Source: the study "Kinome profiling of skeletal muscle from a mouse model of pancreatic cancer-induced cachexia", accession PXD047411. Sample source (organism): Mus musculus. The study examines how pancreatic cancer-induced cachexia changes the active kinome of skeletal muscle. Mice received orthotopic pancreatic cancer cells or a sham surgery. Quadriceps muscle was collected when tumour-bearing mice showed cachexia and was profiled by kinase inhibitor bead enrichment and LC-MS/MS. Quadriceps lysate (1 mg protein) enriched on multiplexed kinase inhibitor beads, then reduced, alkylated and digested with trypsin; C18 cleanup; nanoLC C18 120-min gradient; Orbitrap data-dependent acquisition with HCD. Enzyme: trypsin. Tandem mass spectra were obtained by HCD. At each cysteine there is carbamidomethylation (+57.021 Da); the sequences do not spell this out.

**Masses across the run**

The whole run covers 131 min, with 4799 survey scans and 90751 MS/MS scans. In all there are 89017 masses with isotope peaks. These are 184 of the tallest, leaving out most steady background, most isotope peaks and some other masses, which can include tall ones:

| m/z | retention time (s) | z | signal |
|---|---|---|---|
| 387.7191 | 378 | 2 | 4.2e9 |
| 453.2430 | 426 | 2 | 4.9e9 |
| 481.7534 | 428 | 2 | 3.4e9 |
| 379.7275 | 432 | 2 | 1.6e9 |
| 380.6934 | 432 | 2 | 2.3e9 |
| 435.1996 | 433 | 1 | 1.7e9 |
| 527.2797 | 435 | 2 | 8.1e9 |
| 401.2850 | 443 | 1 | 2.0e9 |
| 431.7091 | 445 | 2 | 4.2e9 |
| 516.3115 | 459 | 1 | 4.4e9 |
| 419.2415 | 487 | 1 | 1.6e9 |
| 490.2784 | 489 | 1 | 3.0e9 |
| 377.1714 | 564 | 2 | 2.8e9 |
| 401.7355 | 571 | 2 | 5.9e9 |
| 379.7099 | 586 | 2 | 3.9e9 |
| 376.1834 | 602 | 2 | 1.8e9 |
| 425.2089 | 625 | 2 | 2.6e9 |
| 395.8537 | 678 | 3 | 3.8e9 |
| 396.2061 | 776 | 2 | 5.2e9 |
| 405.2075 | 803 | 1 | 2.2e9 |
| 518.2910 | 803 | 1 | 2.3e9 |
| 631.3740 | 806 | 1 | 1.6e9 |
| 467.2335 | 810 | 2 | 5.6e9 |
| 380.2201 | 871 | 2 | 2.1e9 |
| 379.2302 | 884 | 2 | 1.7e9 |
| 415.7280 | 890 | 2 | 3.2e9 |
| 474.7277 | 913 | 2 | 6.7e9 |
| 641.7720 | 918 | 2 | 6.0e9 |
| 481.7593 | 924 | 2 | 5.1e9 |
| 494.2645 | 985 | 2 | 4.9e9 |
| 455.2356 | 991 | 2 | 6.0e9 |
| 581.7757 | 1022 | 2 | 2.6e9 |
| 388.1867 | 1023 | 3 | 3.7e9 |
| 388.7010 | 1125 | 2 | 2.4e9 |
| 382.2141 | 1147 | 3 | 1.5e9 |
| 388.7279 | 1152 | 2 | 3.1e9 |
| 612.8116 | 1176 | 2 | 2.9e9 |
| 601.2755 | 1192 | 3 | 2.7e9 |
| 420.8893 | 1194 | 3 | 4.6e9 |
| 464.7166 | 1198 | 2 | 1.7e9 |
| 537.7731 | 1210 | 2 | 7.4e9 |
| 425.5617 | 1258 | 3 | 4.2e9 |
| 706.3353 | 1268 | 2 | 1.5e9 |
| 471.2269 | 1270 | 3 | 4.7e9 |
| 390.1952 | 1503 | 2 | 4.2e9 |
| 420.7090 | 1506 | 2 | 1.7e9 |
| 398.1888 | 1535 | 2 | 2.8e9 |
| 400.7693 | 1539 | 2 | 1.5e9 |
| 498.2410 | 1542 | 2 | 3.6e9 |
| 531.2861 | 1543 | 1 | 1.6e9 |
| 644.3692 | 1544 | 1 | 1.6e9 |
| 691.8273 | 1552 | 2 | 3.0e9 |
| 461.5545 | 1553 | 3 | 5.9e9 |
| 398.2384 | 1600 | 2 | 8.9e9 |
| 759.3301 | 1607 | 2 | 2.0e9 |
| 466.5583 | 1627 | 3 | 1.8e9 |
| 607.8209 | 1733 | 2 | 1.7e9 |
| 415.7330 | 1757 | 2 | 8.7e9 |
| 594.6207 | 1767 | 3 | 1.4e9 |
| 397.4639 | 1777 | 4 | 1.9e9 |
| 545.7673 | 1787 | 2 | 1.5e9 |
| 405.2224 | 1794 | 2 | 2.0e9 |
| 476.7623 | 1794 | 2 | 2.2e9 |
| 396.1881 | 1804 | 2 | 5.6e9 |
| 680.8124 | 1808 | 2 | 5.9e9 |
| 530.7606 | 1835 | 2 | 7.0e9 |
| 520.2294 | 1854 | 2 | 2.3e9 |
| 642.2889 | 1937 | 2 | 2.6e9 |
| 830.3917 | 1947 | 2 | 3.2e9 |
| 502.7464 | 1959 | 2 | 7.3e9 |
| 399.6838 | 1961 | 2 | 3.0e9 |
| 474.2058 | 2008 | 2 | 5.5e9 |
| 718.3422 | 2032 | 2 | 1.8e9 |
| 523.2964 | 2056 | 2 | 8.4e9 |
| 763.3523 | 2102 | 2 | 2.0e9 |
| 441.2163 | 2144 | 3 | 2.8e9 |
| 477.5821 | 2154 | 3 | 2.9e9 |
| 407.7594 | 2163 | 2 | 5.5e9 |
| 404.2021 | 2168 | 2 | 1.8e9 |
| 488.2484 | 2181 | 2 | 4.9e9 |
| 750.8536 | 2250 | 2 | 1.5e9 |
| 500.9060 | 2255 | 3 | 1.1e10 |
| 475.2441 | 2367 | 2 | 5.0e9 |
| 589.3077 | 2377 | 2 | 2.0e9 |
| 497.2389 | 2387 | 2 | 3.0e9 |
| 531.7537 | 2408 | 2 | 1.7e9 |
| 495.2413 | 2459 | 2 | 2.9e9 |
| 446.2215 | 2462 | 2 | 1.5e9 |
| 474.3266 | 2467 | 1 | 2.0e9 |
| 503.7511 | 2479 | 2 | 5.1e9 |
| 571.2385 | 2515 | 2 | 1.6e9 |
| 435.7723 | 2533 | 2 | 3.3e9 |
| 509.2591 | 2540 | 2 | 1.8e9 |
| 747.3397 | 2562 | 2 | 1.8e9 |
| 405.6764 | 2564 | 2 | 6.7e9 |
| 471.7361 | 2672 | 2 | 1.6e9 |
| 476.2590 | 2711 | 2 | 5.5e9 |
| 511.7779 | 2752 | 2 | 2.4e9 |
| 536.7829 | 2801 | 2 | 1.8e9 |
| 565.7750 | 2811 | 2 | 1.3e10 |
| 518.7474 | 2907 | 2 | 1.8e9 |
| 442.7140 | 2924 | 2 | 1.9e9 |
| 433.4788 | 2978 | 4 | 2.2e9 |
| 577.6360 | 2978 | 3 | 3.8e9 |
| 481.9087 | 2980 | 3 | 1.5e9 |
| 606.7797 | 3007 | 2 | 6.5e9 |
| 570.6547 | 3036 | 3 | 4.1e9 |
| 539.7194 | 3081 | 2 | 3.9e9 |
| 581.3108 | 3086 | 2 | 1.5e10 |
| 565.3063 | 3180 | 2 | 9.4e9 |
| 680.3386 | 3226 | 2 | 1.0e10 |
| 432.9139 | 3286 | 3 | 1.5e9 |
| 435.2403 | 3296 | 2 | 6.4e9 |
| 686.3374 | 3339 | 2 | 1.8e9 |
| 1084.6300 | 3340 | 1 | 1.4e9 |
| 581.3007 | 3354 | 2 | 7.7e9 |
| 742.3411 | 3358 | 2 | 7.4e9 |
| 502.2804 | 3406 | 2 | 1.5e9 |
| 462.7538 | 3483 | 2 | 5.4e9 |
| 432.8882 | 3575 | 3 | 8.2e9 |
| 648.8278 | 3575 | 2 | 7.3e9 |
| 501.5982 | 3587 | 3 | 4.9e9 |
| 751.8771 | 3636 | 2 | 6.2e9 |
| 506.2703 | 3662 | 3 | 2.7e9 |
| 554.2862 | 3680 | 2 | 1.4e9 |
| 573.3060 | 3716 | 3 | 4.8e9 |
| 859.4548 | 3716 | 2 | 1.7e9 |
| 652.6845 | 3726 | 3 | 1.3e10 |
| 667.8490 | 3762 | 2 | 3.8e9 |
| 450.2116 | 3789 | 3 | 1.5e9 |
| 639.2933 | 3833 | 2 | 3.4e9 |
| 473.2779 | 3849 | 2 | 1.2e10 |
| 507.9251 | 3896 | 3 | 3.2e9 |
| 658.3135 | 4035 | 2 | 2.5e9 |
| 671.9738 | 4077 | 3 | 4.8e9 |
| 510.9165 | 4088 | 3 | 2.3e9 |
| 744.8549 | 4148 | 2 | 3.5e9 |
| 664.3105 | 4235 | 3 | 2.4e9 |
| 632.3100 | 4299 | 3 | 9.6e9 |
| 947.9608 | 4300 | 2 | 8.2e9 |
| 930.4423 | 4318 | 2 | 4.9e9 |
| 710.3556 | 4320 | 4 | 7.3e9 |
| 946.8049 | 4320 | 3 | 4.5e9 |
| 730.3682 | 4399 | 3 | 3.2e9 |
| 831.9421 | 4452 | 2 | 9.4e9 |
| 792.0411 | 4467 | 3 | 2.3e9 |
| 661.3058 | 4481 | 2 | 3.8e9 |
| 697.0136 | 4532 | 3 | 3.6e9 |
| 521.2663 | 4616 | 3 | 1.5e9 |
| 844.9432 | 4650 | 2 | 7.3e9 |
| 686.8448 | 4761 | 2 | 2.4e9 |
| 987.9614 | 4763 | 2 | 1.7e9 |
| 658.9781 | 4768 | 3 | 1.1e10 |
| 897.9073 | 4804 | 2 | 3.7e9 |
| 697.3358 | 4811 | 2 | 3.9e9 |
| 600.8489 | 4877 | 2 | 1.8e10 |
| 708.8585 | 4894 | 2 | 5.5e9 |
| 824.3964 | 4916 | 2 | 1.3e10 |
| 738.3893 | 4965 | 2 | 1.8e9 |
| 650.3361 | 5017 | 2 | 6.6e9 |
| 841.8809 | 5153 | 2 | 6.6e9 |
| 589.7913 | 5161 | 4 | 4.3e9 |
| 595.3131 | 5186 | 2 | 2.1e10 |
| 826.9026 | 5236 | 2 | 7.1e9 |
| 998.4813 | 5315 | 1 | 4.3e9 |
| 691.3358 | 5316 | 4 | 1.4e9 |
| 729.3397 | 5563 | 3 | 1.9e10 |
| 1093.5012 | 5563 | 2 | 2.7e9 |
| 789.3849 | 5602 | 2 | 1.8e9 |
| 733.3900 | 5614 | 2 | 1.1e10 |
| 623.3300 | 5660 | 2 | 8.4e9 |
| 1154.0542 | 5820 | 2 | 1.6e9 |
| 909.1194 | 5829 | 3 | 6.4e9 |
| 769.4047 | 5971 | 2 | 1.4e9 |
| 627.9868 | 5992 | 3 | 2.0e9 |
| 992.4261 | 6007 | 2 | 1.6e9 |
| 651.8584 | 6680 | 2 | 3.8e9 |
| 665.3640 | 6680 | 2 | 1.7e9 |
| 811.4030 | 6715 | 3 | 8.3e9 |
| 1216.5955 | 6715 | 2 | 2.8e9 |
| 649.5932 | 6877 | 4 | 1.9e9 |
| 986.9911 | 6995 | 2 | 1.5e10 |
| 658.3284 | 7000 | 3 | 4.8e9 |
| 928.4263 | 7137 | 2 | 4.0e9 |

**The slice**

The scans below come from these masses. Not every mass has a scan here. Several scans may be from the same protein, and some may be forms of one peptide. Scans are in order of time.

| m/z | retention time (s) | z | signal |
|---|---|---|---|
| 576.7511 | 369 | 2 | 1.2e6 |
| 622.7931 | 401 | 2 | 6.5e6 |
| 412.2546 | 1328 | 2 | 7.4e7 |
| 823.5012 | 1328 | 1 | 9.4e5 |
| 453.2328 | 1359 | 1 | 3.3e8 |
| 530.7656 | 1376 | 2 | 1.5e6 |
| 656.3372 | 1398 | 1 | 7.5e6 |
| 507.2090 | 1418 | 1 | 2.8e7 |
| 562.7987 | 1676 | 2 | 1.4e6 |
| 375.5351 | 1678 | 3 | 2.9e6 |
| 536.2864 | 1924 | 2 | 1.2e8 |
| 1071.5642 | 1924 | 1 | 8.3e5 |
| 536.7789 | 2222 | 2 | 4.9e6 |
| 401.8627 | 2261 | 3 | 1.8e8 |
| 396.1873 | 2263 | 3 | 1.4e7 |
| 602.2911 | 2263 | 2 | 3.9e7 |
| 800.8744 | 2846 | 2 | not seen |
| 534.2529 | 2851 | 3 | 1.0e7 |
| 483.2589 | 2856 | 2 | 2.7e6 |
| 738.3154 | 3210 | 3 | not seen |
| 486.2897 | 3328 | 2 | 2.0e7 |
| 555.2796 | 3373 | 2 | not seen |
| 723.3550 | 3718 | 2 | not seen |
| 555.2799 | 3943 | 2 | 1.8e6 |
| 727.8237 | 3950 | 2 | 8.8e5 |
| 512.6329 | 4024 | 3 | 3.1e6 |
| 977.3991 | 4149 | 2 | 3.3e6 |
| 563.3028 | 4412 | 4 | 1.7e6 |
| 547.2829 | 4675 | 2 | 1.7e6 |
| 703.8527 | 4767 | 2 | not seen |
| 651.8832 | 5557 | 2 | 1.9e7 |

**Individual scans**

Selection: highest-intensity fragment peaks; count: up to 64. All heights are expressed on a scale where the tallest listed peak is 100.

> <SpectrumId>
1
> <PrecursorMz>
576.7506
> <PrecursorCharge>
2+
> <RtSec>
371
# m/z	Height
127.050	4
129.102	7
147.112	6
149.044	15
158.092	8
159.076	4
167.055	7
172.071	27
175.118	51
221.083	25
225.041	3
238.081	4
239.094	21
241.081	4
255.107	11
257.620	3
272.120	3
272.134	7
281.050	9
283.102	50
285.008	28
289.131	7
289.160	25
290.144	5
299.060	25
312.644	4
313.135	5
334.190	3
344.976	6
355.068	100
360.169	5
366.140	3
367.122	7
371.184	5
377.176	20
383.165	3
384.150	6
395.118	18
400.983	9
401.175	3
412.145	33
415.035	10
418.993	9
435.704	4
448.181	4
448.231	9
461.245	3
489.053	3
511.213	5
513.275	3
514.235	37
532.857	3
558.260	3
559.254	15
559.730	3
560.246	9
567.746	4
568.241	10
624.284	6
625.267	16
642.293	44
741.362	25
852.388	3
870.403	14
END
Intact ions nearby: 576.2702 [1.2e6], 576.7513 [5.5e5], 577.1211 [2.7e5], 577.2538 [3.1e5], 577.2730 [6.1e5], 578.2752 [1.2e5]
Proposed peptides: {"D(-18.01)GQEVQHSDR": "85%"}
Ion assignments: 175.12 -> y1+; 290.14 -> y2+; 377.18 -> y3+; 514.24 -> y4+; 642.29 -> y5+; 741.36 -> y6+; 371.18 -> y6++; 870.40 -> y7+; 435.70 -> y7++; 283.10 -> b3+; 412.15 -> b4+; 511.21 -> b5+; 158.09 -> y1-NH3+; 272.13 -> y2-H2O+; 624.28 -> y5-H2O+; 625.27 -> y5-NH3+; 312.64 -> y5-H2O++; 313.14 -> y5-NH3++; 852.39 -> y7-H2O+; 395.12 -> b4-NH3+; 127.05 -> a2+; 255.11 -> a3+; 384.15 -> a4+; 567.75 -> p-H2O++; 568.24 -> p-NH3++

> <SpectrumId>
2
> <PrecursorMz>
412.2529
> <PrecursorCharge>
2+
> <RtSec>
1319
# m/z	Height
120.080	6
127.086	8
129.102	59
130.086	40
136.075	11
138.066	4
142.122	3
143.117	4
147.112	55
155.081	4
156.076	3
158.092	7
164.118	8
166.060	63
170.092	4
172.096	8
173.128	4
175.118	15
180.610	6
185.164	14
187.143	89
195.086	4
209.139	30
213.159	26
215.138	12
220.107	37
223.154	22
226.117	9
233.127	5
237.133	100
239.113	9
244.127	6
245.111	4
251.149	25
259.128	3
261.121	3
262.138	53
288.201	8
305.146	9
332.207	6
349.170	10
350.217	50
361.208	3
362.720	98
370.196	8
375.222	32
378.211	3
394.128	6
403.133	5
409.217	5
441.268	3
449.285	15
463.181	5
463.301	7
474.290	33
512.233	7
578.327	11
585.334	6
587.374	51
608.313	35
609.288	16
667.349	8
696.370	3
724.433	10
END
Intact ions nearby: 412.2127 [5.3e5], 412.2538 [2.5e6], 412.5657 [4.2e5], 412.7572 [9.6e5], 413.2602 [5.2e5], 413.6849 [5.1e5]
Proposed peptides: {"VHIVIDK": "99%"}
Ion assignments: 147.11 -> y1+; 262.14 -> y2+; 375.22 -> y3+; 474.29 -> y4+; 587.37 -> y5+; 724.43 -> y6+; 362.72 -> y6++; 237.13 -> b2+; 350.22 -> b3+; 449.29 -> b4+; 129.10 -> y1-H2O+; 130.09 -> y1-NH3+; 244.13 -> y2-H2O+; 245.11 -> y2-NH3+; 332.21 -> b3-H2O+; 209.14 -> a2+; 185.16 -> int IV-CO; 213.16 -> int IV; 223.15 -> int HI-CO; 251.15 -> int HI; 441.27 -> int IVID; 463.30 -> int HIVI

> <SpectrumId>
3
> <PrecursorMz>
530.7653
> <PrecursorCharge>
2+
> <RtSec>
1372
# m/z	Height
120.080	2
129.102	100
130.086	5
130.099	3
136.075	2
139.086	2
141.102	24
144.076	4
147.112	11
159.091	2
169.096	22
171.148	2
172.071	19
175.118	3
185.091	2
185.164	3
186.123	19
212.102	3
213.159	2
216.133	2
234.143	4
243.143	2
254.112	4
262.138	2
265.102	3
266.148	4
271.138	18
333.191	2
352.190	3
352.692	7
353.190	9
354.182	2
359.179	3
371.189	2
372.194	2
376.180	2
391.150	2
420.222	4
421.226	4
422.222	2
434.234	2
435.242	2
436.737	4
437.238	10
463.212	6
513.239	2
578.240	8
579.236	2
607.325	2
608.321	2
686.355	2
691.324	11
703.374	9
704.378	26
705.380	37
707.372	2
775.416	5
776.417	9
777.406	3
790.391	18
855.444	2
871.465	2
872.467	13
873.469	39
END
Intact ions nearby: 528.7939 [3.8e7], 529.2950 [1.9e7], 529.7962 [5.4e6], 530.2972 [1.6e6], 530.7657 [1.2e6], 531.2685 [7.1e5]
Proposed peptides: {"NGVVLDSNDK": "99%"}
Ion assignments: 147.11 -> y1+; 262.14 -> y2+; 376.18 -> y3+; 463.21 -> y4+; 578.24 -> y5+; 691.32 -> y6+; 790.39 -> y7+; 172.07 -> b2+; 271.14 -> b3+; 129.10 -> y1-H2O+; 130.09 -> y1-NH3+; 254.11 -> b3-NH3+; 144.08 -> a2+; 243.14 -> a3+

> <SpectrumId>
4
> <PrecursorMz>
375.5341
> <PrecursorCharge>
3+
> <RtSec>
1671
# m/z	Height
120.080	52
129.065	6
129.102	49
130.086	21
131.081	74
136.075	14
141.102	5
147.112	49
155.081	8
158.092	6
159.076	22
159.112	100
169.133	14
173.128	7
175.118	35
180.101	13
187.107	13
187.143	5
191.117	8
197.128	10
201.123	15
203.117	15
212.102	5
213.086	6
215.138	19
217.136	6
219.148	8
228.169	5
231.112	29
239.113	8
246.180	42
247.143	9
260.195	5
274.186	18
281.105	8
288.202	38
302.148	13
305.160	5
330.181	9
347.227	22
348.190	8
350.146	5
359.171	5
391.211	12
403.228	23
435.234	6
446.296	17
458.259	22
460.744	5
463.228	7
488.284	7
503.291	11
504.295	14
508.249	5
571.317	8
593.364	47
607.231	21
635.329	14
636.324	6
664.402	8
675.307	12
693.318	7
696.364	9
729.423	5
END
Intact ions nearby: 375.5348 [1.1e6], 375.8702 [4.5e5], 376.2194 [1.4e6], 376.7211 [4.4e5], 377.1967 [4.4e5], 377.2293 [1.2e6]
Proposed peptides: {"SVELTHPDVK": "99%"}
Ion assignments: 147.11 -> y1+; 246.18 -> y2+; 458.26 -> y4+; 696.36 -> y6+; 187.11 -> b2+; 129.10 -> y1-H2O+; 130.09 -> y1-NH3+; 228.17 -> y2-H2O+; 460.74 -> y8-H2O++; 159.11 -> a2+; 350.15 -> int HPD

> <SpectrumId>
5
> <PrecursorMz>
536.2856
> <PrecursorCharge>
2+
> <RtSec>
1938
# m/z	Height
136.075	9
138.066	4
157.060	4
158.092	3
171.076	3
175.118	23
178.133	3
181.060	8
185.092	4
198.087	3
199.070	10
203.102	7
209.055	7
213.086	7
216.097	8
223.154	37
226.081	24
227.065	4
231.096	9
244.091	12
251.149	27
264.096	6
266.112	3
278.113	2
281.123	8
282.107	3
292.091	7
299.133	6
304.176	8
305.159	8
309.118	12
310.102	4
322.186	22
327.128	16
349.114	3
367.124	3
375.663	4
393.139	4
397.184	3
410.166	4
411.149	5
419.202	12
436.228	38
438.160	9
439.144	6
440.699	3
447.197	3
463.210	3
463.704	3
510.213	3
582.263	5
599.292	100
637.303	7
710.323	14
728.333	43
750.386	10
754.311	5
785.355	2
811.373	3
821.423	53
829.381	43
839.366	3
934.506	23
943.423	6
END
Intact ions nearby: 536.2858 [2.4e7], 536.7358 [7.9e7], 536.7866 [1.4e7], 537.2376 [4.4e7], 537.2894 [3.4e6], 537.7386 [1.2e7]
Proposed peptides: {"HLALSNNFR": "99%"}
Ion assignments: 175.12 -> y1+; 436.23 -> y3+; 637.30 -> y5+; 821.42 -> y7+; 934.51 -> y8+; 251.15 -> b2+; 322.19 -> b3+; 750.39 -> b7+; 158.09 -> y1-NH3+; 305.16 -> y2-NH3+; 419.20 -> y3-NH3+; 304.18 -> b3-H2O+; 223.15 -> a2+

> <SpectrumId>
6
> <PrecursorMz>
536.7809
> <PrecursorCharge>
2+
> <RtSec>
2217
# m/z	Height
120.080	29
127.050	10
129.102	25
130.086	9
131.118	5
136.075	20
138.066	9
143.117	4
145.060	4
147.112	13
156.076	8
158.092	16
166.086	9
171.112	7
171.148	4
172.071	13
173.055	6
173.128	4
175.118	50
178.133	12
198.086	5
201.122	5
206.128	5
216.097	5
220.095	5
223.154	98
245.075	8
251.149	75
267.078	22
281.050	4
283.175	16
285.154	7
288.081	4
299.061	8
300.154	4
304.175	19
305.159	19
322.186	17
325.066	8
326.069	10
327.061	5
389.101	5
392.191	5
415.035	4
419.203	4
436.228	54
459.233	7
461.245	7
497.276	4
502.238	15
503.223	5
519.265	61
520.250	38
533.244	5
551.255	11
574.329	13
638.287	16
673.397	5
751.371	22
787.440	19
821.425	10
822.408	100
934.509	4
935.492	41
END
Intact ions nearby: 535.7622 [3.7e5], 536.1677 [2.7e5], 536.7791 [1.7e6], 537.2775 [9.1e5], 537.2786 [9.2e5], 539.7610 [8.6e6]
Compared with scan 5, the neutral mass is about 0.99 Da heavier. The peaks in common include scan 5's b2+, b3+, y1+ and y3+. Shifted by that mass: scan 5's b7+ to 751.37, y5+ to 638.29, y7+ to 822.41, y8+ to 935.49.
Proposed peptides: {"HLALSN(+0.98)NFR": "95%"}
Ion assignments: 175.12 -> y1+; 436.23 -> y3+; 551.26 -> y4+; 638.29 -> y5+; 822.41 -> y7+; 935.49 -> y8+; 251.15 -> b2+; 322.19 -> b3+; 751.37 -> b7+; 158.09 -> y1-NH3+; 305.16 -> y2-NH3+; 419.20 -> y3-NH3+; 533.24 -> y4-H2O+; 304.18 -> b3-H2O+; 223.15 -> a2+; 173.13 -> int LS-CO; 201.12 -> int LS; 120.08 -> imm. F

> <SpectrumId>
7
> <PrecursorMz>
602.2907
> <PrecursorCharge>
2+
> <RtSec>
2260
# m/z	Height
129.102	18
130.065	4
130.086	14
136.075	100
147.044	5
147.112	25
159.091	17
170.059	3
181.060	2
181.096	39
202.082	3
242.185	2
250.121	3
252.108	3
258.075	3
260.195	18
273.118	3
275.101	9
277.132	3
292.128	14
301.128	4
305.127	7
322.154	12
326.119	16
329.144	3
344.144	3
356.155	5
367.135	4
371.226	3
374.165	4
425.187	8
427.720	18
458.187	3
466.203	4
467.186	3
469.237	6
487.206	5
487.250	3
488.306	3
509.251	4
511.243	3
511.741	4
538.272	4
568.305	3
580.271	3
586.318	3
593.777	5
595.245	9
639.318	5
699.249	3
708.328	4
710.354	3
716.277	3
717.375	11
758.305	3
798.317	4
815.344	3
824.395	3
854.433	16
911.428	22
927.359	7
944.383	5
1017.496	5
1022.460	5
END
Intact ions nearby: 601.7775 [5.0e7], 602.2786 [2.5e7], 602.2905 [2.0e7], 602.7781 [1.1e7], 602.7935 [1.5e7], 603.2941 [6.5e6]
Proposed peptides: {"WYHNDVELK": "99%"}
Ion assignments: 147.11 -> y1+; 260.20 -> y2+; 488.31 -> y4+; 717.38 -> y6+; 854.43 -> y7+; 427.72 -> y7++; 1017.50 -> y8+; 509.25 -> y8++; 487.21 -> b3+; 301.13 -> b4++; 716.28 -> b5+; 815.34 -> b6+; 944.38 -> b7+; 129.10 -> y1-H2O+; 130.09 -> y1-NH3+; 242.19 -> y2-H2O+; 371.23 -> y3-H2O+; 699.25 -> b5-NH3+; 798.32 -> b6-NH3+; 927.36 -> b7-NH3+; 322.15 -> a2+; 593.78 -> p-NH3++; 252.11 -> int HN; 329.14 -> int NDV; 344.14 -> int DVE; 367.14 -> int HND; 458.19 -> int NDVE; 466.20 -> int HNDV; 136.08 -> imm. Y; 159.09 -> imm. W

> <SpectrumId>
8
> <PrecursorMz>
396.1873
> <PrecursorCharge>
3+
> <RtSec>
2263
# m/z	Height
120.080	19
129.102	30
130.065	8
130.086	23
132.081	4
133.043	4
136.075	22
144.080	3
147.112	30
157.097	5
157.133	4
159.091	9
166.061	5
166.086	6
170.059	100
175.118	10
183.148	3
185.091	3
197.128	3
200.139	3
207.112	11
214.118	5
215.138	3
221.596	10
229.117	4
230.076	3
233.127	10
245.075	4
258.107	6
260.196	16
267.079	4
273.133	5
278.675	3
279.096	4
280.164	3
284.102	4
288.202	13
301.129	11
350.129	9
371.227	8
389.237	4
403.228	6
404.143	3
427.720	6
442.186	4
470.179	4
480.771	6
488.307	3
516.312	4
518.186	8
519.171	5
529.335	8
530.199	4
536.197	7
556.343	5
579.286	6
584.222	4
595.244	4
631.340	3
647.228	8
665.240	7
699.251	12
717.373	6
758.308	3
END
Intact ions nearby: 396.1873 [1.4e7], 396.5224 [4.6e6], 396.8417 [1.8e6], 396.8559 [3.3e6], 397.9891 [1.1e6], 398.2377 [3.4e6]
Proposed peptides: unknown

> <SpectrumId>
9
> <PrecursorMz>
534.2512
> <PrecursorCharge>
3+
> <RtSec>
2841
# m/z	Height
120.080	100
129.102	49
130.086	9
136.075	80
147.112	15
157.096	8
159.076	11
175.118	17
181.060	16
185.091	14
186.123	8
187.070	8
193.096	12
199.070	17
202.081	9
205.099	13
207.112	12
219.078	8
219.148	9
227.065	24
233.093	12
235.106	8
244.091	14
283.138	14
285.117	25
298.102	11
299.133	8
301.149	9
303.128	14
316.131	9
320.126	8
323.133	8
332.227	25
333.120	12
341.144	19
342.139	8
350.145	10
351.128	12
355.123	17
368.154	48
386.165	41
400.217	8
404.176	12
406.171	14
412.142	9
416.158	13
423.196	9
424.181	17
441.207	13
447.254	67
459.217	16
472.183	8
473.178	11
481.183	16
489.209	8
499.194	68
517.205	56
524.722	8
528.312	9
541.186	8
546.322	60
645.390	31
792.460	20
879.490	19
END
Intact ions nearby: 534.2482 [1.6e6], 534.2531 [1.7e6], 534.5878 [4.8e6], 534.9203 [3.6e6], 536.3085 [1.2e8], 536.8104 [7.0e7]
Proposed peptides: {"EDQGEYSFVVDGKK": "99%"}
Ion assignments: 147.11 -> y1+; 332.23 -> y3+; 447.25 -> y4+; 546.32 -> y5+; 645.39 -> y6+; 792.46 -> y7+; 879.49 -> y8+; 129.10 -> y1-H2O+; 130.09 -> y1-NH3+; 528.31 -> y5-H2O+; 227.07 -> b2-H2O+; 355.12 -> b3-H2O+; 412.14 -> b4-H2O+; 541.19 -> b5-H2O+; 301.15 -> int DGK; 400.22 -> int VDGK; 120.08 -> imm. F; 136.08 -> imm. Y

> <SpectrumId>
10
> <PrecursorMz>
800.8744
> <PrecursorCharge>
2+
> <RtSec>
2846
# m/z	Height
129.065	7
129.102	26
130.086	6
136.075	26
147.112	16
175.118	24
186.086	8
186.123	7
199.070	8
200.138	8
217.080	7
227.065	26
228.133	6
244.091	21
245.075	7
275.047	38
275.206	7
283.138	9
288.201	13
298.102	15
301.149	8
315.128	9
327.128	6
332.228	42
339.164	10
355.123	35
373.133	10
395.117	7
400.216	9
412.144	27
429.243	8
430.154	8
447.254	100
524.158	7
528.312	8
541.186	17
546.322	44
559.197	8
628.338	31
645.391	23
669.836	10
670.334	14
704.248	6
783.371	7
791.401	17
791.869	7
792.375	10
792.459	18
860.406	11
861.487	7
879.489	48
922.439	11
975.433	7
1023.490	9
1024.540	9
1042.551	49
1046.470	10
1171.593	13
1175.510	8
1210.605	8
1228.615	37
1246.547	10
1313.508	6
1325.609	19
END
The same neutral mass as scan 9, at another charge and at about the same time. The peaks in common include that scan's y1+, y3+, y4+, y5+, y6+, y7+ and y8+.
Proposed peptides: {"EDQGEYSFVVDGKK": "99%"}
Ion assignments: 147.11 -> y1+; 275.21 -> y2+; 332.23 -> y3+; 447.25 -> y4+; 546.32 -> y5+; 645.39 -> y6+; 792.46 -> y7+; 879.49 -> y8+; 1042.55 -> y9+; 1171.59 -> y10+; 1228.62 -> y11+; 245.08 -> b2+; 373.13 -> b3+; 430.15 -> b4+; 559.20 -> b5+; 129.10 -> y1-H2O+; 130.09 -> y1-NH3+; 429.24 -> y4-H2O+; 528.31 -> y5-H2O+; 1024.54 -> y9-H2O+; 1210.61 -> y11-H2O+; 669.84 -> y12-H2O++; 227.07 -> b2-H2O+; 355.12 -> b3-H2O+; 412.14 -> b4-H2O+; 541.19 -> b5-H2O+; 704.25 -> b6-H2O+; 217.08 -> a2+; 791.87 -> p-H2O++; 186.09 -> int QG; 186.12 -> int GK; 244.09 -> int DQ; 301.15 -> int DGK; 315.13 -> int QGE; 400.22 -> int VDGK; 136.08 -> imm. Y; 670.33 -> y12-H2O++ isotope; 792.38 -> p-H2O++ isotope

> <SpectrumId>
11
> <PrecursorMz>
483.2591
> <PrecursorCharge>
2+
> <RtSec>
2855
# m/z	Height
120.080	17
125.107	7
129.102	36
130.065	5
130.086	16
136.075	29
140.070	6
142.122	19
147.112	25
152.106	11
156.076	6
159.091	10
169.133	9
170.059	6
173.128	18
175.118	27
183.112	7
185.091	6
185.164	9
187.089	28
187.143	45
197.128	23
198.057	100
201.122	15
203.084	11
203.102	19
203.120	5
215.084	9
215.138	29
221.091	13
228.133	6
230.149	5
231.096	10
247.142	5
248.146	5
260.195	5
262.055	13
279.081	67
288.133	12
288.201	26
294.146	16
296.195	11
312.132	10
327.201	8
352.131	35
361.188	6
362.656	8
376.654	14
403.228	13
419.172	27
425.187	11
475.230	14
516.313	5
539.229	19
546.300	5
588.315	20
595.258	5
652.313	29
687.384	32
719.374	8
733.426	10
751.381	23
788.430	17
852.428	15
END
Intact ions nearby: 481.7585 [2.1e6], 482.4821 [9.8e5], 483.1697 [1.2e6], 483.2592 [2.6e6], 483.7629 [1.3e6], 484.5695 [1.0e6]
Proposed peptides: {"LTVLNMM(+15.99)K": "95%", "LTVLNM(+15.99)MK": "5%"}
The site of the modification is ambiguous.
Ion assignments for the leading candidate: 147.11 -> y1+; 294.15 -> y2+; 425.19 -> y3+; 539.23 -> y4+; 652.31 -> y5+; 751.38 -> y6+; 852.43 -> y7+; 215.14 -> b2+; 129.10 -> y1-H2O+; 130.09 -> y1-NH3+; 230.15 -> y2-CH4SO+; 361.19 -> y3-CH4SO+; 475.23 -> y4-CH4SO+; 588.32 -> y5-CH4SO+; 687.38 -> y6-CH4SO+; 788.43 -> y7-CH4SO+; 197.13 -> b2-H2O+; 296.20 -> b3-H2O+; 187.14 -> a2+; 327.20 -> int VLN

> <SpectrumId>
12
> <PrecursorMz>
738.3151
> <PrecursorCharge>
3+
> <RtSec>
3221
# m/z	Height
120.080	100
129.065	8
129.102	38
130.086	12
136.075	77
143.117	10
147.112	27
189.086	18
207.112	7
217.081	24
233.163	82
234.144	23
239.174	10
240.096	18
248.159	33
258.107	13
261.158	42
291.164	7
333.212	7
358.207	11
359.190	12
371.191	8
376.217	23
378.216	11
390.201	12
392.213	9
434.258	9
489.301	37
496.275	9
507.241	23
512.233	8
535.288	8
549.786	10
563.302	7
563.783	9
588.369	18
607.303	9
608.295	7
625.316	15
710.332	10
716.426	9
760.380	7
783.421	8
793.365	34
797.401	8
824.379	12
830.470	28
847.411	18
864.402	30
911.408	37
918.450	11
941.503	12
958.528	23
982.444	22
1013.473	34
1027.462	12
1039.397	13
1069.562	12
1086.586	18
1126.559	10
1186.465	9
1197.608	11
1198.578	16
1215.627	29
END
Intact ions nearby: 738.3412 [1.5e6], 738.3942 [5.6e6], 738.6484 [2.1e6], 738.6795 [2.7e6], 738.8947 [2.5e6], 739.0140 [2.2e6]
Proposed peptides: {"MKDDEGEYAFYAGENTTSGK": "90%"}
Ion assignments: 147.11 -> y1+; 291.16 -> y3+; 392.21 -> y4+; 607.30 -> y6+; 793.37 -> y8+; 864.40 -> y9+; 1027.46 -> y10+; 1039.40 -> b9+; 1186.47 -> b10+; 129.10 -> y1-H2O+; 130.09 -> y1-NH3+; 240.10 -> int AGE-H2O; 258.11 -> int AGE; 120.08 -> imm. F; 136.08 -> imm. Y

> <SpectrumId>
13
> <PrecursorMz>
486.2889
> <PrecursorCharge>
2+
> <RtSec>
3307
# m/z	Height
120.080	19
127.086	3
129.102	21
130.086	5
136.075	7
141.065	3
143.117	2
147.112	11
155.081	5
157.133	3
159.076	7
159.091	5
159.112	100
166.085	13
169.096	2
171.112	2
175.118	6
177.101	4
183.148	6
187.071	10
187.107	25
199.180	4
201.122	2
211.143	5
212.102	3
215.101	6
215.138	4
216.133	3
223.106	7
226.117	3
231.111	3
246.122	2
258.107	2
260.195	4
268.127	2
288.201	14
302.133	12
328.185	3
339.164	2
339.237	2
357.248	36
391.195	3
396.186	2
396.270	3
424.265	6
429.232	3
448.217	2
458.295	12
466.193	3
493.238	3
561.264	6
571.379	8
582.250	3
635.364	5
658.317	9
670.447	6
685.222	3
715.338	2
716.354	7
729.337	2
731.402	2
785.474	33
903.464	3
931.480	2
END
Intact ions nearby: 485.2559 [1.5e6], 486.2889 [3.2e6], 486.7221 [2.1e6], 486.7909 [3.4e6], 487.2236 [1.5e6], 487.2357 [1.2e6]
Proposed peptides: {"SVDVITPLK": "99%"}
Ion assignments: 147.11 -> y1+; 260.20 -> y2+; 357.25 -> y3+; 458.30 -> y4+; 571.38 -> y5+; 670.45 -> y6+; 785.47 -> y7+; 187.11 -> b2+; 302.13 -> b3+; 129.10 -> y1-H2O+; 130.09 -> y1-NH3+; 339.24 -> y3-H2O+; 169.10 -> b2-H2O+; 159.11 -> a2+; 183.15 -> int PL-CO; 211.14 -> int PL; 215.10 -> int VD; 215.14 -> int IT; 328.19 -> int DVI; 429.23 -> int DVIT

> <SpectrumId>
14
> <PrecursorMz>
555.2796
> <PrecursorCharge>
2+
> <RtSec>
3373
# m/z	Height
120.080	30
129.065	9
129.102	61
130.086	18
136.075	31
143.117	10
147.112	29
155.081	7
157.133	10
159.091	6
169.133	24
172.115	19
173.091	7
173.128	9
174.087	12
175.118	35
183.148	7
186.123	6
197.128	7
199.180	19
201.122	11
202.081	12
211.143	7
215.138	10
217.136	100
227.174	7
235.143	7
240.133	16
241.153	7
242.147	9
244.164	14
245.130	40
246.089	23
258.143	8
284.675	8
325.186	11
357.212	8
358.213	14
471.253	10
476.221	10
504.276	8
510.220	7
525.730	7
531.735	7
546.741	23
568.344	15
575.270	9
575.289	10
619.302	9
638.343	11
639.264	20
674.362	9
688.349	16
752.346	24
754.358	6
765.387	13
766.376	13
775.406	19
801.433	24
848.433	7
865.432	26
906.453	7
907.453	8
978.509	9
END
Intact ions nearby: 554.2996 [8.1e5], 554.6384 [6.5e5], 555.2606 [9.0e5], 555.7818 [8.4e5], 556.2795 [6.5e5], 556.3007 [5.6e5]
Proposed peptides: {"MLLIEDM(+15.99)TK": "99%"}
Ion assignments: 147.11 -> y1+; 510.22 -> y4+; 639.26 -> y5+; 752.35 -> y6+; 865.43 -> y7+; 978.51 -> y8+; 245.13 -> b2+; 358.21 -> b3+; 129.10 -> y1-H2O+; 130.09 -> y1-NH3+; 688.35 -> y6-CH4SO+; 801.43 -> y7-CH4SO+; 217.14 -> a2+

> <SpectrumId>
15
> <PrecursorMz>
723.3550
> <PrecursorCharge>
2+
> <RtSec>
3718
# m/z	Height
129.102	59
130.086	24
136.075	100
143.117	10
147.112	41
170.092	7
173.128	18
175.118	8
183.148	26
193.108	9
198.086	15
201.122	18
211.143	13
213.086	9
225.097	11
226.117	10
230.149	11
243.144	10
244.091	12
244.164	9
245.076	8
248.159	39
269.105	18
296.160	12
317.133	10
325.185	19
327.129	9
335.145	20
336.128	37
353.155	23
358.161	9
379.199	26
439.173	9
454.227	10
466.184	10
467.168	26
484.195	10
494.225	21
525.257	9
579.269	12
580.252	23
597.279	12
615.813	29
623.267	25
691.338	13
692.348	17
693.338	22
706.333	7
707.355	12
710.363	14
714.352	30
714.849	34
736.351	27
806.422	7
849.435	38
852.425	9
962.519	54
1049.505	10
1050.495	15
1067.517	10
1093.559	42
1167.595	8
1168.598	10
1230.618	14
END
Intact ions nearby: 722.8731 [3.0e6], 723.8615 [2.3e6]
Proposed peptides: {"QSHMLLIEDMTK": "99%"}
Ion assignments: 147.11 -> y1+; 248.16 -> y2+; 379.20 -> y3+; 494.23 -> y4+; 623.27 -> y5+; 736.35 -> y6+; 849.44 -> y7+; 962.52 -> y8+; 1093.56 -> y9+; 1230.62 -> y10+; 615.81 -> y10++; 353.16 -> b3+; 484.20 -> b4+; 597.28 -> b5+; 710.36 -> b6+; 1067.52 -> b9+; 129.10 -> y1-H2O+; 130.09 -> y1-NH3+; 230.15 -> y2-H2O+; 198.09 -> b2-H2O+; 335.15 -> b3-H2O+; 336.13 -> b3-NH3+; 466.18 -> b4-H2O+; 467.17 -> b4-NH3+; 579.27 -> b5-H2O+; 580.25 -> b5-NH3+; 692.35 -> b6-H2O+; 693.34 -> b6-NH3+; 806.42 -> b7-NH3+; 1049.51 -> b9-H2O+; 1050.50 -> b9-NH3+; 525.26 -> b9-H2O++; 714.35 -> p-H2O++; 714.85 -> p-NH3++; 225.10 -> int SH; 245.08 -> int ED; 269.11 -> int HM; 358.16 -> int IED

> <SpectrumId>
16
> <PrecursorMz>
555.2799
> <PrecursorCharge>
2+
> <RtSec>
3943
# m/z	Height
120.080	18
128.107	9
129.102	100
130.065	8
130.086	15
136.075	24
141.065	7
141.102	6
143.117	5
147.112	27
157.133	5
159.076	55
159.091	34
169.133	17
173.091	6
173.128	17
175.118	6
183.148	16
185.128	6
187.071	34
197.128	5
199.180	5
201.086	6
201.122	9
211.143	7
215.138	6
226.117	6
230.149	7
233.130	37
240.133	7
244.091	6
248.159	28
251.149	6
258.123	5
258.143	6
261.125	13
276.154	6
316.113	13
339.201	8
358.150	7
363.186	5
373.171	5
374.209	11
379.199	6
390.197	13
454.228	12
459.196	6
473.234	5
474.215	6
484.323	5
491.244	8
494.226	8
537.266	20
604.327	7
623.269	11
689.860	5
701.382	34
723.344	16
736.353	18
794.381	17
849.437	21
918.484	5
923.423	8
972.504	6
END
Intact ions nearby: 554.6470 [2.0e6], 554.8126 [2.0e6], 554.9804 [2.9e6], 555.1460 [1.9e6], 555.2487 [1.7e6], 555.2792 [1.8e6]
Compared with scan 15, this peptide measures about 336.15 Da lighter. The peaks in common include that scan's y1+, y2+, y3+, y4+, y5+, y6+ and y7+. Shifted by that mass: that scan's b5+ to 261.13 (b2+ here), b6+ to 374.21 (b3+ here).
Proposed peptides: {"M(+15.99)LLIEDMTK": "99%"}
Ion assignments: 147.11 -> y1+; 248.16 -> y2+; 379.20 -> y3+; 494.23 -> y4+; 623.27 -> y5+; 736.35 -> y6+; 849.44 -> y7+; 261.13 -> b2+; 374.21 -> b3+; 129.10 -> y1-H2O+; 130.09 -> y1-NH3+; 230.15 -> y2-H2O+; 197.13 -> b2-CH4SO+; 233.13 -> a2+

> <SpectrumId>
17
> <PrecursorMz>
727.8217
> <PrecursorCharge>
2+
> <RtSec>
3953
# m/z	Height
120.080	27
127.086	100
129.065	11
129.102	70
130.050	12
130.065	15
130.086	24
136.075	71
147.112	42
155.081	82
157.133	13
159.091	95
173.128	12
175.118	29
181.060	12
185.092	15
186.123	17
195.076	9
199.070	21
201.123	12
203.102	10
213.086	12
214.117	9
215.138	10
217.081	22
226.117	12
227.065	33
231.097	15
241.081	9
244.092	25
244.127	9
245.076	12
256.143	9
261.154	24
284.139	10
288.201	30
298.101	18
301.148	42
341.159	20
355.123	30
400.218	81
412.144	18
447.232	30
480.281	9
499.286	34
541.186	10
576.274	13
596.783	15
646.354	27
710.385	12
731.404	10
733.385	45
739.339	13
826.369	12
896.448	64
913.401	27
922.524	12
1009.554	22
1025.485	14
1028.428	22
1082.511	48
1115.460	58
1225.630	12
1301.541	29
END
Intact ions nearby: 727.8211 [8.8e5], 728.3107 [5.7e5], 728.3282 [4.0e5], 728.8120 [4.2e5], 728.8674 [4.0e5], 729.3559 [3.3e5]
Relative to scan 9, this peptide measures about 146.10 Da lighter. Shared peaks include scan 9's y1+. Shifted by that mass: that scan's y4+ to 301.15 (y3+ here), y5+ to 400.22 (y4+ here), y6+ to 499.29 (y5+ here), y7+ to 646.35 (y6+ here), y8+ to 733.39 (y7+ here).
Proposed peptides: {"EDQGEYSFVVD(-18.01)GK": "80%"}
Ion assignments: 147.11 -> y1+; 301.15 -> y3+; 400.22 -> y4+; 499.29 -> y5+; 646.35 -> y6+; 733.39 -> y7+; 896.45 -> y8+; 1025.49 -> y9+; 1082.51 -> y10+; 245.08 -> b2+; 129.10 -> y1-H2O+; 130.09 -> y1-NH3+; 186.12 -> y2-H2O+; 596.78 -> y11-H2O++; 227.07 -> b2-H2O+; 355.12 -> b3-H2O+; 412.14 -> b4-H2O+; 541.19 -> b5-H2O+; 217.08 -> a2+; 120.08 -> imm. F; 136.08 -> imm. Y

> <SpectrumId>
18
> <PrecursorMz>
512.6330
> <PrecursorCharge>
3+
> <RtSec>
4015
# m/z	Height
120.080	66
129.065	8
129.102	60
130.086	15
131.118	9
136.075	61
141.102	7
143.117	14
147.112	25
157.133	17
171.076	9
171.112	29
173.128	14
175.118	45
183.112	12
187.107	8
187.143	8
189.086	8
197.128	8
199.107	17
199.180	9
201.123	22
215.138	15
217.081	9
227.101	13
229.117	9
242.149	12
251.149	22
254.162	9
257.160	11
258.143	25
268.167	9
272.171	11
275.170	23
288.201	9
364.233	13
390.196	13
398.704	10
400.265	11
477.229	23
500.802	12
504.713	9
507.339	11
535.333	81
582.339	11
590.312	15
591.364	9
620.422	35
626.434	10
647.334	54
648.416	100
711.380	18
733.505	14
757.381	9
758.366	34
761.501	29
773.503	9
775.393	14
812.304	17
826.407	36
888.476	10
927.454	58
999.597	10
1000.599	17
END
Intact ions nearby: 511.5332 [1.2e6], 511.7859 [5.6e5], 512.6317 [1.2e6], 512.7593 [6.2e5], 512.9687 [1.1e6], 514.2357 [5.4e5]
Proposed peptides: {"PRPIAILQGLSDQK": "99%"}
Ion assignments: 147.11 -> y1+; 275.17 -> y2+; 390.20 -> y3+; 477.23 -> y4+; 590.31 -> y5+; 647.33 -> y6+; 775.39 -> y7+; 888.48 -> y8+; 254.16 -> b2+; 535.33 -> b5+; 268.17 -> b5++; 648.42 -> b6+; 761.50 -> b7+; 129.10 -> y1-H2O+; 130.09 -> y1-NH3+; 257.16 -> y2-H2O+; 258.14 -> y2-NH3+; 757.38 -> y7-H2O+; 758.37 -> y7-NH3+; 507.34 -> a5+; 620.42 -> a6+; 733.51 -> a7+

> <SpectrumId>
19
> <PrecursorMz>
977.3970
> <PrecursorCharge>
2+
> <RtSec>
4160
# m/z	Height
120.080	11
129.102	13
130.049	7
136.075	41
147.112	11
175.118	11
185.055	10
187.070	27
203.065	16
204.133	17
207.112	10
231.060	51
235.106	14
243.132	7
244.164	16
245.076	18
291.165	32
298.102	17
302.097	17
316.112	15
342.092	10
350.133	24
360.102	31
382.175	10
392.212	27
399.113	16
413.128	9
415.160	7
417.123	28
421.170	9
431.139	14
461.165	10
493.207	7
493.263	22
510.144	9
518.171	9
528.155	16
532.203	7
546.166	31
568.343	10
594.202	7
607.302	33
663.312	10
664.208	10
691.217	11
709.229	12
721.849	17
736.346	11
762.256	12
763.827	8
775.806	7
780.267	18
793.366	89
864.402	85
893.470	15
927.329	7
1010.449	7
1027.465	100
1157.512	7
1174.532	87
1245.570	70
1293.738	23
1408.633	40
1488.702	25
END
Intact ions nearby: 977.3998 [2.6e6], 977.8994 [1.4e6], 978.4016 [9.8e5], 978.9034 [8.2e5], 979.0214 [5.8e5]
Relative to scan 12, this peptide measures about 259.14 Da lighter. The peaks in common include scan 12's y1+, y3+, y4+, y6+, y8+, y9+ and y10+. Moved by the same mass: scan 12's b9+ to 780.27 (b7+ here), b10+ to 927.33 (b8+ here).
Proposed peptides: {"DDEGEYAFYAGENTTSGK": "99%"}
Ion assignments: 147.11 -> y1+; 204.13 -> y2+; 291.17 -> y3+; 392.21 -> y4+; 493.26 -> y5+; 607.30 -> y6+; 736.35 -> y7+; 793.37 -> y8+; 864.40 -> y9+; 1027.47 -> y10+; 1174.53 -> y11+; 1245.57 -> y12+; 1408.63 -> y13+; 231.06 -> b2+; 360.10 -> b3+; 417.12 -> b4+; 546.17 -> b5+; 709.23 -> b6+; 780.27 -> b7+; 927.33 -> b8+; 129.10 -> y1-H2O+; 1157.51 -> y11-NH3+; 342.09 -> b3-H2O+; 399.11 -> b4-H2O+; 528.16 -> b5-H2O+; 691.22 -> b6-H2O+; 762.26 -> b7-H2O+; 203.07 -> a2+; 518.17 -> a5+; 187.07 -> int EG; 207.11 -> int YA-CO; 235.11 -> int YA; 245.08 -> int DE; 298.10 -> int EGE-H2O; 302.10 -> int DEG; 316.11 -> int EGE; 350.13 -> int GEY; 382.18 -> int YAF; 421.17 -> int GEYA; 431.14 -> int DEGE; 120.08 -> imm. F; 136.08 -> imm. Y

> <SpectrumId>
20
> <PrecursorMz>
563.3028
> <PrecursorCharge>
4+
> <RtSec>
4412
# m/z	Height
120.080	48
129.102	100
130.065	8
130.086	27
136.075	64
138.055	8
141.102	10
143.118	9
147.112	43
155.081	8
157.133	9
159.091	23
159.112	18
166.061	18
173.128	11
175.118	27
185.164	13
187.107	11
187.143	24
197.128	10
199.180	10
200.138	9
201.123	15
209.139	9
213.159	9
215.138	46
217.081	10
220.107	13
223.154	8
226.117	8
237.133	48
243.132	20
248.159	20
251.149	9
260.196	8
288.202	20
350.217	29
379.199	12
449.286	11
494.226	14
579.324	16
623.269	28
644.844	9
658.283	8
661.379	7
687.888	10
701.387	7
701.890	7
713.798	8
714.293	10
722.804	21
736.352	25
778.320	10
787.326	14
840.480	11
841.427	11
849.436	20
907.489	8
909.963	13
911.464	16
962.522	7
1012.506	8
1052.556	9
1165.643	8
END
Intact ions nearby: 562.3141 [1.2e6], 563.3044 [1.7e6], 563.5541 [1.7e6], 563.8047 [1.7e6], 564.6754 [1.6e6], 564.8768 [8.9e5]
Relative to scan 15, this peptide measures about 804.49 Da heavier. Shared peaks include scan 15's y1+, y2+, y3+, y4+, y5+, y6+, y7+ and y8+.
Proposed peptides: {"VHIVIDKQSHMLLIEDMTK": "99%"}
Ion assignments: 147.11 -> y1+; 248.16 -> y2+; 379.20 -> y3+; 494.23 -> y4+; 623.27 -> y5+; 736.35 -> y6+; 849.44 -> y7+; 962.52 -> y8+; 237.13 -> b2+; 350.22 -> b3+; 449.29 -> b4+; 579.32 -> b10++; 644.84 -> b11++; 701.39 -> b12++; 1052.56 -> b18++; 129.10 -> y1-H2O+; 130.09 -> y1-NH3+; 209.14 -> a2+; 701.89 -> b12++ isotope

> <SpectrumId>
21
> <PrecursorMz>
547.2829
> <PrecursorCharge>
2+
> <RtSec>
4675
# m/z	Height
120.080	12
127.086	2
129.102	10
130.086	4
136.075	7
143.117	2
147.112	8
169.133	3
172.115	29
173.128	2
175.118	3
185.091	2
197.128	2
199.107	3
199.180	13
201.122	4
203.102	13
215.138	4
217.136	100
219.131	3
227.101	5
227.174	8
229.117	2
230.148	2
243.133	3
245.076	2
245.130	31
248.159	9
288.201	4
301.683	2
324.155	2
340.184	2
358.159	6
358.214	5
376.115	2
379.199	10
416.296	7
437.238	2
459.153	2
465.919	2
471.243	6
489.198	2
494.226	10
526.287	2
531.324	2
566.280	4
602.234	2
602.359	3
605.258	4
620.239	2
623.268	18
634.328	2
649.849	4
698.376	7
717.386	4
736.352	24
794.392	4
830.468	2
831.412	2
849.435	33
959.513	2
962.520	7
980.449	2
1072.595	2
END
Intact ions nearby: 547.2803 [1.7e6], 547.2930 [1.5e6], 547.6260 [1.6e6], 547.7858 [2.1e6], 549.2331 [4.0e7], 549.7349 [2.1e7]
Against scan 14, this peptide measures about 15.99 Da lighter. The peaks in common include scan 14's b2+, b3+ and y1+. Moved by the same mass: that scan's y4+ to 494.23, y5+ to 623.27, y6+ to 736.35, y7+ to 849.44, y8+ to 962.52.
Proposed peptides: {"MLLIEDMTK": "99%"}
Ion assignments: 147.11 -> y1+; 248.16 -> y2+; 379.20 -> y3+; 494.23 -> y4+; 623.27 -> y5+; 736.35 -> y6+; 849.44 -> y7+; 962.52 -> y8+; 245.13 -> b2+; 358.21 -> b3+; 129.10 -> y1-H2O+; 130.09 -> y1-NH3+; 230.15 -> y2-H2O+; 605.26 -> y5-H2O+; 217.14 -> a2+; 199.18 -> int LL-CO; 215.14 -> int IE-CO; 227.17 -> int LL; 243.13 -> int IE; 245.08 -> int ED; 358.16 -> int IED; 376.12 -> int EDM; 471.24 -> int LIED; 489.20 -> int IEDM

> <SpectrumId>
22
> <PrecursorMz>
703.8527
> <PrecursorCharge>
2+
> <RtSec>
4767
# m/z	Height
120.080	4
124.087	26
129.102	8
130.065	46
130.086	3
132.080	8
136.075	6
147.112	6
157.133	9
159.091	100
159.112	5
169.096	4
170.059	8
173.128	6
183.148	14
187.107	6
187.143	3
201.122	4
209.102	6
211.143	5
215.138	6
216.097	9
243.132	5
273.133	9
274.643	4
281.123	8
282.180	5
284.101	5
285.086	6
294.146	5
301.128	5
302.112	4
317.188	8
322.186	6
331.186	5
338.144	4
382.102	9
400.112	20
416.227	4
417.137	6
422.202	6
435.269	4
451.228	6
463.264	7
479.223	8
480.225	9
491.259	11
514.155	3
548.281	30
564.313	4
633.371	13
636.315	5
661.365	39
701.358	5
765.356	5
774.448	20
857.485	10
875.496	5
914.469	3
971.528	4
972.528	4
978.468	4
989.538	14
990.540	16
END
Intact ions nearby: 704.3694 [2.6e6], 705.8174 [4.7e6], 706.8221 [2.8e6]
Proposed peptides: {"VSLENVEGVWM(+15.99)K": "99%"}
Ion assignments: 147.11 -> y1+; 294.15 -> y2+; 480.23 -> y3+; 636.32 -> y5+; 765.36 -> y6+; 978.47 -> y8+; 187.11 -> b2+; 129.10 -> y1-H2O+; 130.09 -> y1-NH3+; 416.23 -> y3-CH4SO+; 701.36 -> y6-CH4SO+; 914.47 -> y8-CH4SO+; 169.10 -> b2-H2O+; 282.18 -> b3-H2O+; 159.11 -> a2+; 159.09 -> imm. W

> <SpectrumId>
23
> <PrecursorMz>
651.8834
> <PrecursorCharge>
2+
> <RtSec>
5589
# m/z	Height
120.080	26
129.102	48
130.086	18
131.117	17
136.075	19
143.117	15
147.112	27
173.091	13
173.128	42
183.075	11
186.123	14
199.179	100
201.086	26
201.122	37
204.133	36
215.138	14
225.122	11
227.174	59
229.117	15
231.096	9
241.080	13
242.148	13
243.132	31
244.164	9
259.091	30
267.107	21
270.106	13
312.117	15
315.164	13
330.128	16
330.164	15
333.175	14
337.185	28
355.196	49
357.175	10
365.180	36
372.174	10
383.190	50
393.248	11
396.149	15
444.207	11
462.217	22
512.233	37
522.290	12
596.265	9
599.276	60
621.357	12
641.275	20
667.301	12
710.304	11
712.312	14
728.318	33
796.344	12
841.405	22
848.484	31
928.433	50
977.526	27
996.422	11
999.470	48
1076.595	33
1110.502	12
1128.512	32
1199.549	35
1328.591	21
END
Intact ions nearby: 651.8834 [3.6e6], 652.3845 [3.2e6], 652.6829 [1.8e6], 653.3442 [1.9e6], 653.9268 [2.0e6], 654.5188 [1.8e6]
Proposed peptides: {"LIVEGAVVEFVK": "99%"}
Ion assignments: 147.11 -> y1+; 393.25 -> y3+; 522.29 -> y4+; 621.36 -> y5+; 848.48 -> y8+; 977.53 -> y9+; 1076.60 -> y10+; 227.17 -> b2+; 129.10 -> y1-H2O+; 130.09 -> y1-NH3+; 199.18 -> a2+; 357.18 -> int VEGA; 120.08 -> imm. F

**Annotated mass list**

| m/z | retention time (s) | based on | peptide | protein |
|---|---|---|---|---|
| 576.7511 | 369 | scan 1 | D(-18.01)GQEVQHSDR | Ttn |
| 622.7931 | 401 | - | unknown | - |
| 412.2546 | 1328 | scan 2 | VHIVIDK | Ttn |
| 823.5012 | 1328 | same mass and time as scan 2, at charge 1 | VHIVIDK | Ttn |
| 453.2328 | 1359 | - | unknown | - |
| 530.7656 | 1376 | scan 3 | NGVVLDSNDK | Ttn |
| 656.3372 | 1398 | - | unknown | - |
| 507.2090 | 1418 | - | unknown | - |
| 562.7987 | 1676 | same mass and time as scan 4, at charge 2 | SVELTHPDVK | Ttn |
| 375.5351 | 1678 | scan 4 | SVELTHPDVK | Ttn |
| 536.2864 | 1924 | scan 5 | HLALSNNFR | Ttn |
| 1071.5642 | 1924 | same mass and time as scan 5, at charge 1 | HLALSNNFR | Ttn |
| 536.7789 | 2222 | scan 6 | HLALSN(+0.98)NFR | Ttn |
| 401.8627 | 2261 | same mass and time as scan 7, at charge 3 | WYHNDVELK | Ttn |
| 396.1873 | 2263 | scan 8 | unknown | - |
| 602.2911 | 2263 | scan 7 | WYHNDVELK | Ttn |
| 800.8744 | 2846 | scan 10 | EDQGEYSFVVDGKK | Ttn |
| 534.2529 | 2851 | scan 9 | EDQGEYSFVVDGKK | Ttn |
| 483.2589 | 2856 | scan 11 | LTVLNMM(+15.99)K (site uncertain) | Ttn |
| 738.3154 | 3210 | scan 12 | MKDDEGEYAFYAGENTTSGK | Ttn |
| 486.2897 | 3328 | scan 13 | SVDVITPLK | Ttn |
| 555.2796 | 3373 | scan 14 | MLLIEDM(+15.99)TK | Ttn |
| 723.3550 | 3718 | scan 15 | QSHMLLIEDMTK | Ttn |
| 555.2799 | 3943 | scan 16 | M(+15.99)LLIEDMTK | Ttn |
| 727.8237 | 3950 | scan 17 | EDQGEYSFVVD(-18.01)GK (uncertain) | Ttn, if the peptide is right |
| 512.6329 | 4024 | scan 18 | PRPIAILQGLSDQK | Ttn |
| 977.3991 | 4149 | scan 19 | DDEGEYAFYAGENTTSGK | Ttn |
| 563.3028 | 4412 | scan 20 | VHIVIDKQSHMLLIEDMTK | Ttn |
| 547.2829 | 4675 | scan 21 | MLLIEDMTK | Ttn |
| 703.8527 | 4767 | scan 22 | VSLENVEGVWM(+15.99)K | Ttn |
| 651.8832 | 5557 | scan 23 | LIVEGAVVEFVK | Ttn |

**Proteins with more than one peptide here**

- Scans 1, 2, 3, 4, 5, 6, 7, 9, 10, 11, 12, 13, 14, 15, 16, 18, 19, 20, 21, 22 and 23: 17 peptides of Titin (Ttn, A2ASS6). These scans cover residues 2266-2277, 2305-2313, 2337-2350, 2359-2372, 2385-2425, 2450-2458, 2595-2620, 2664-2672, 2733-2742 and 2749-2758 of its 35213 residues. Scan 17 may belong here too.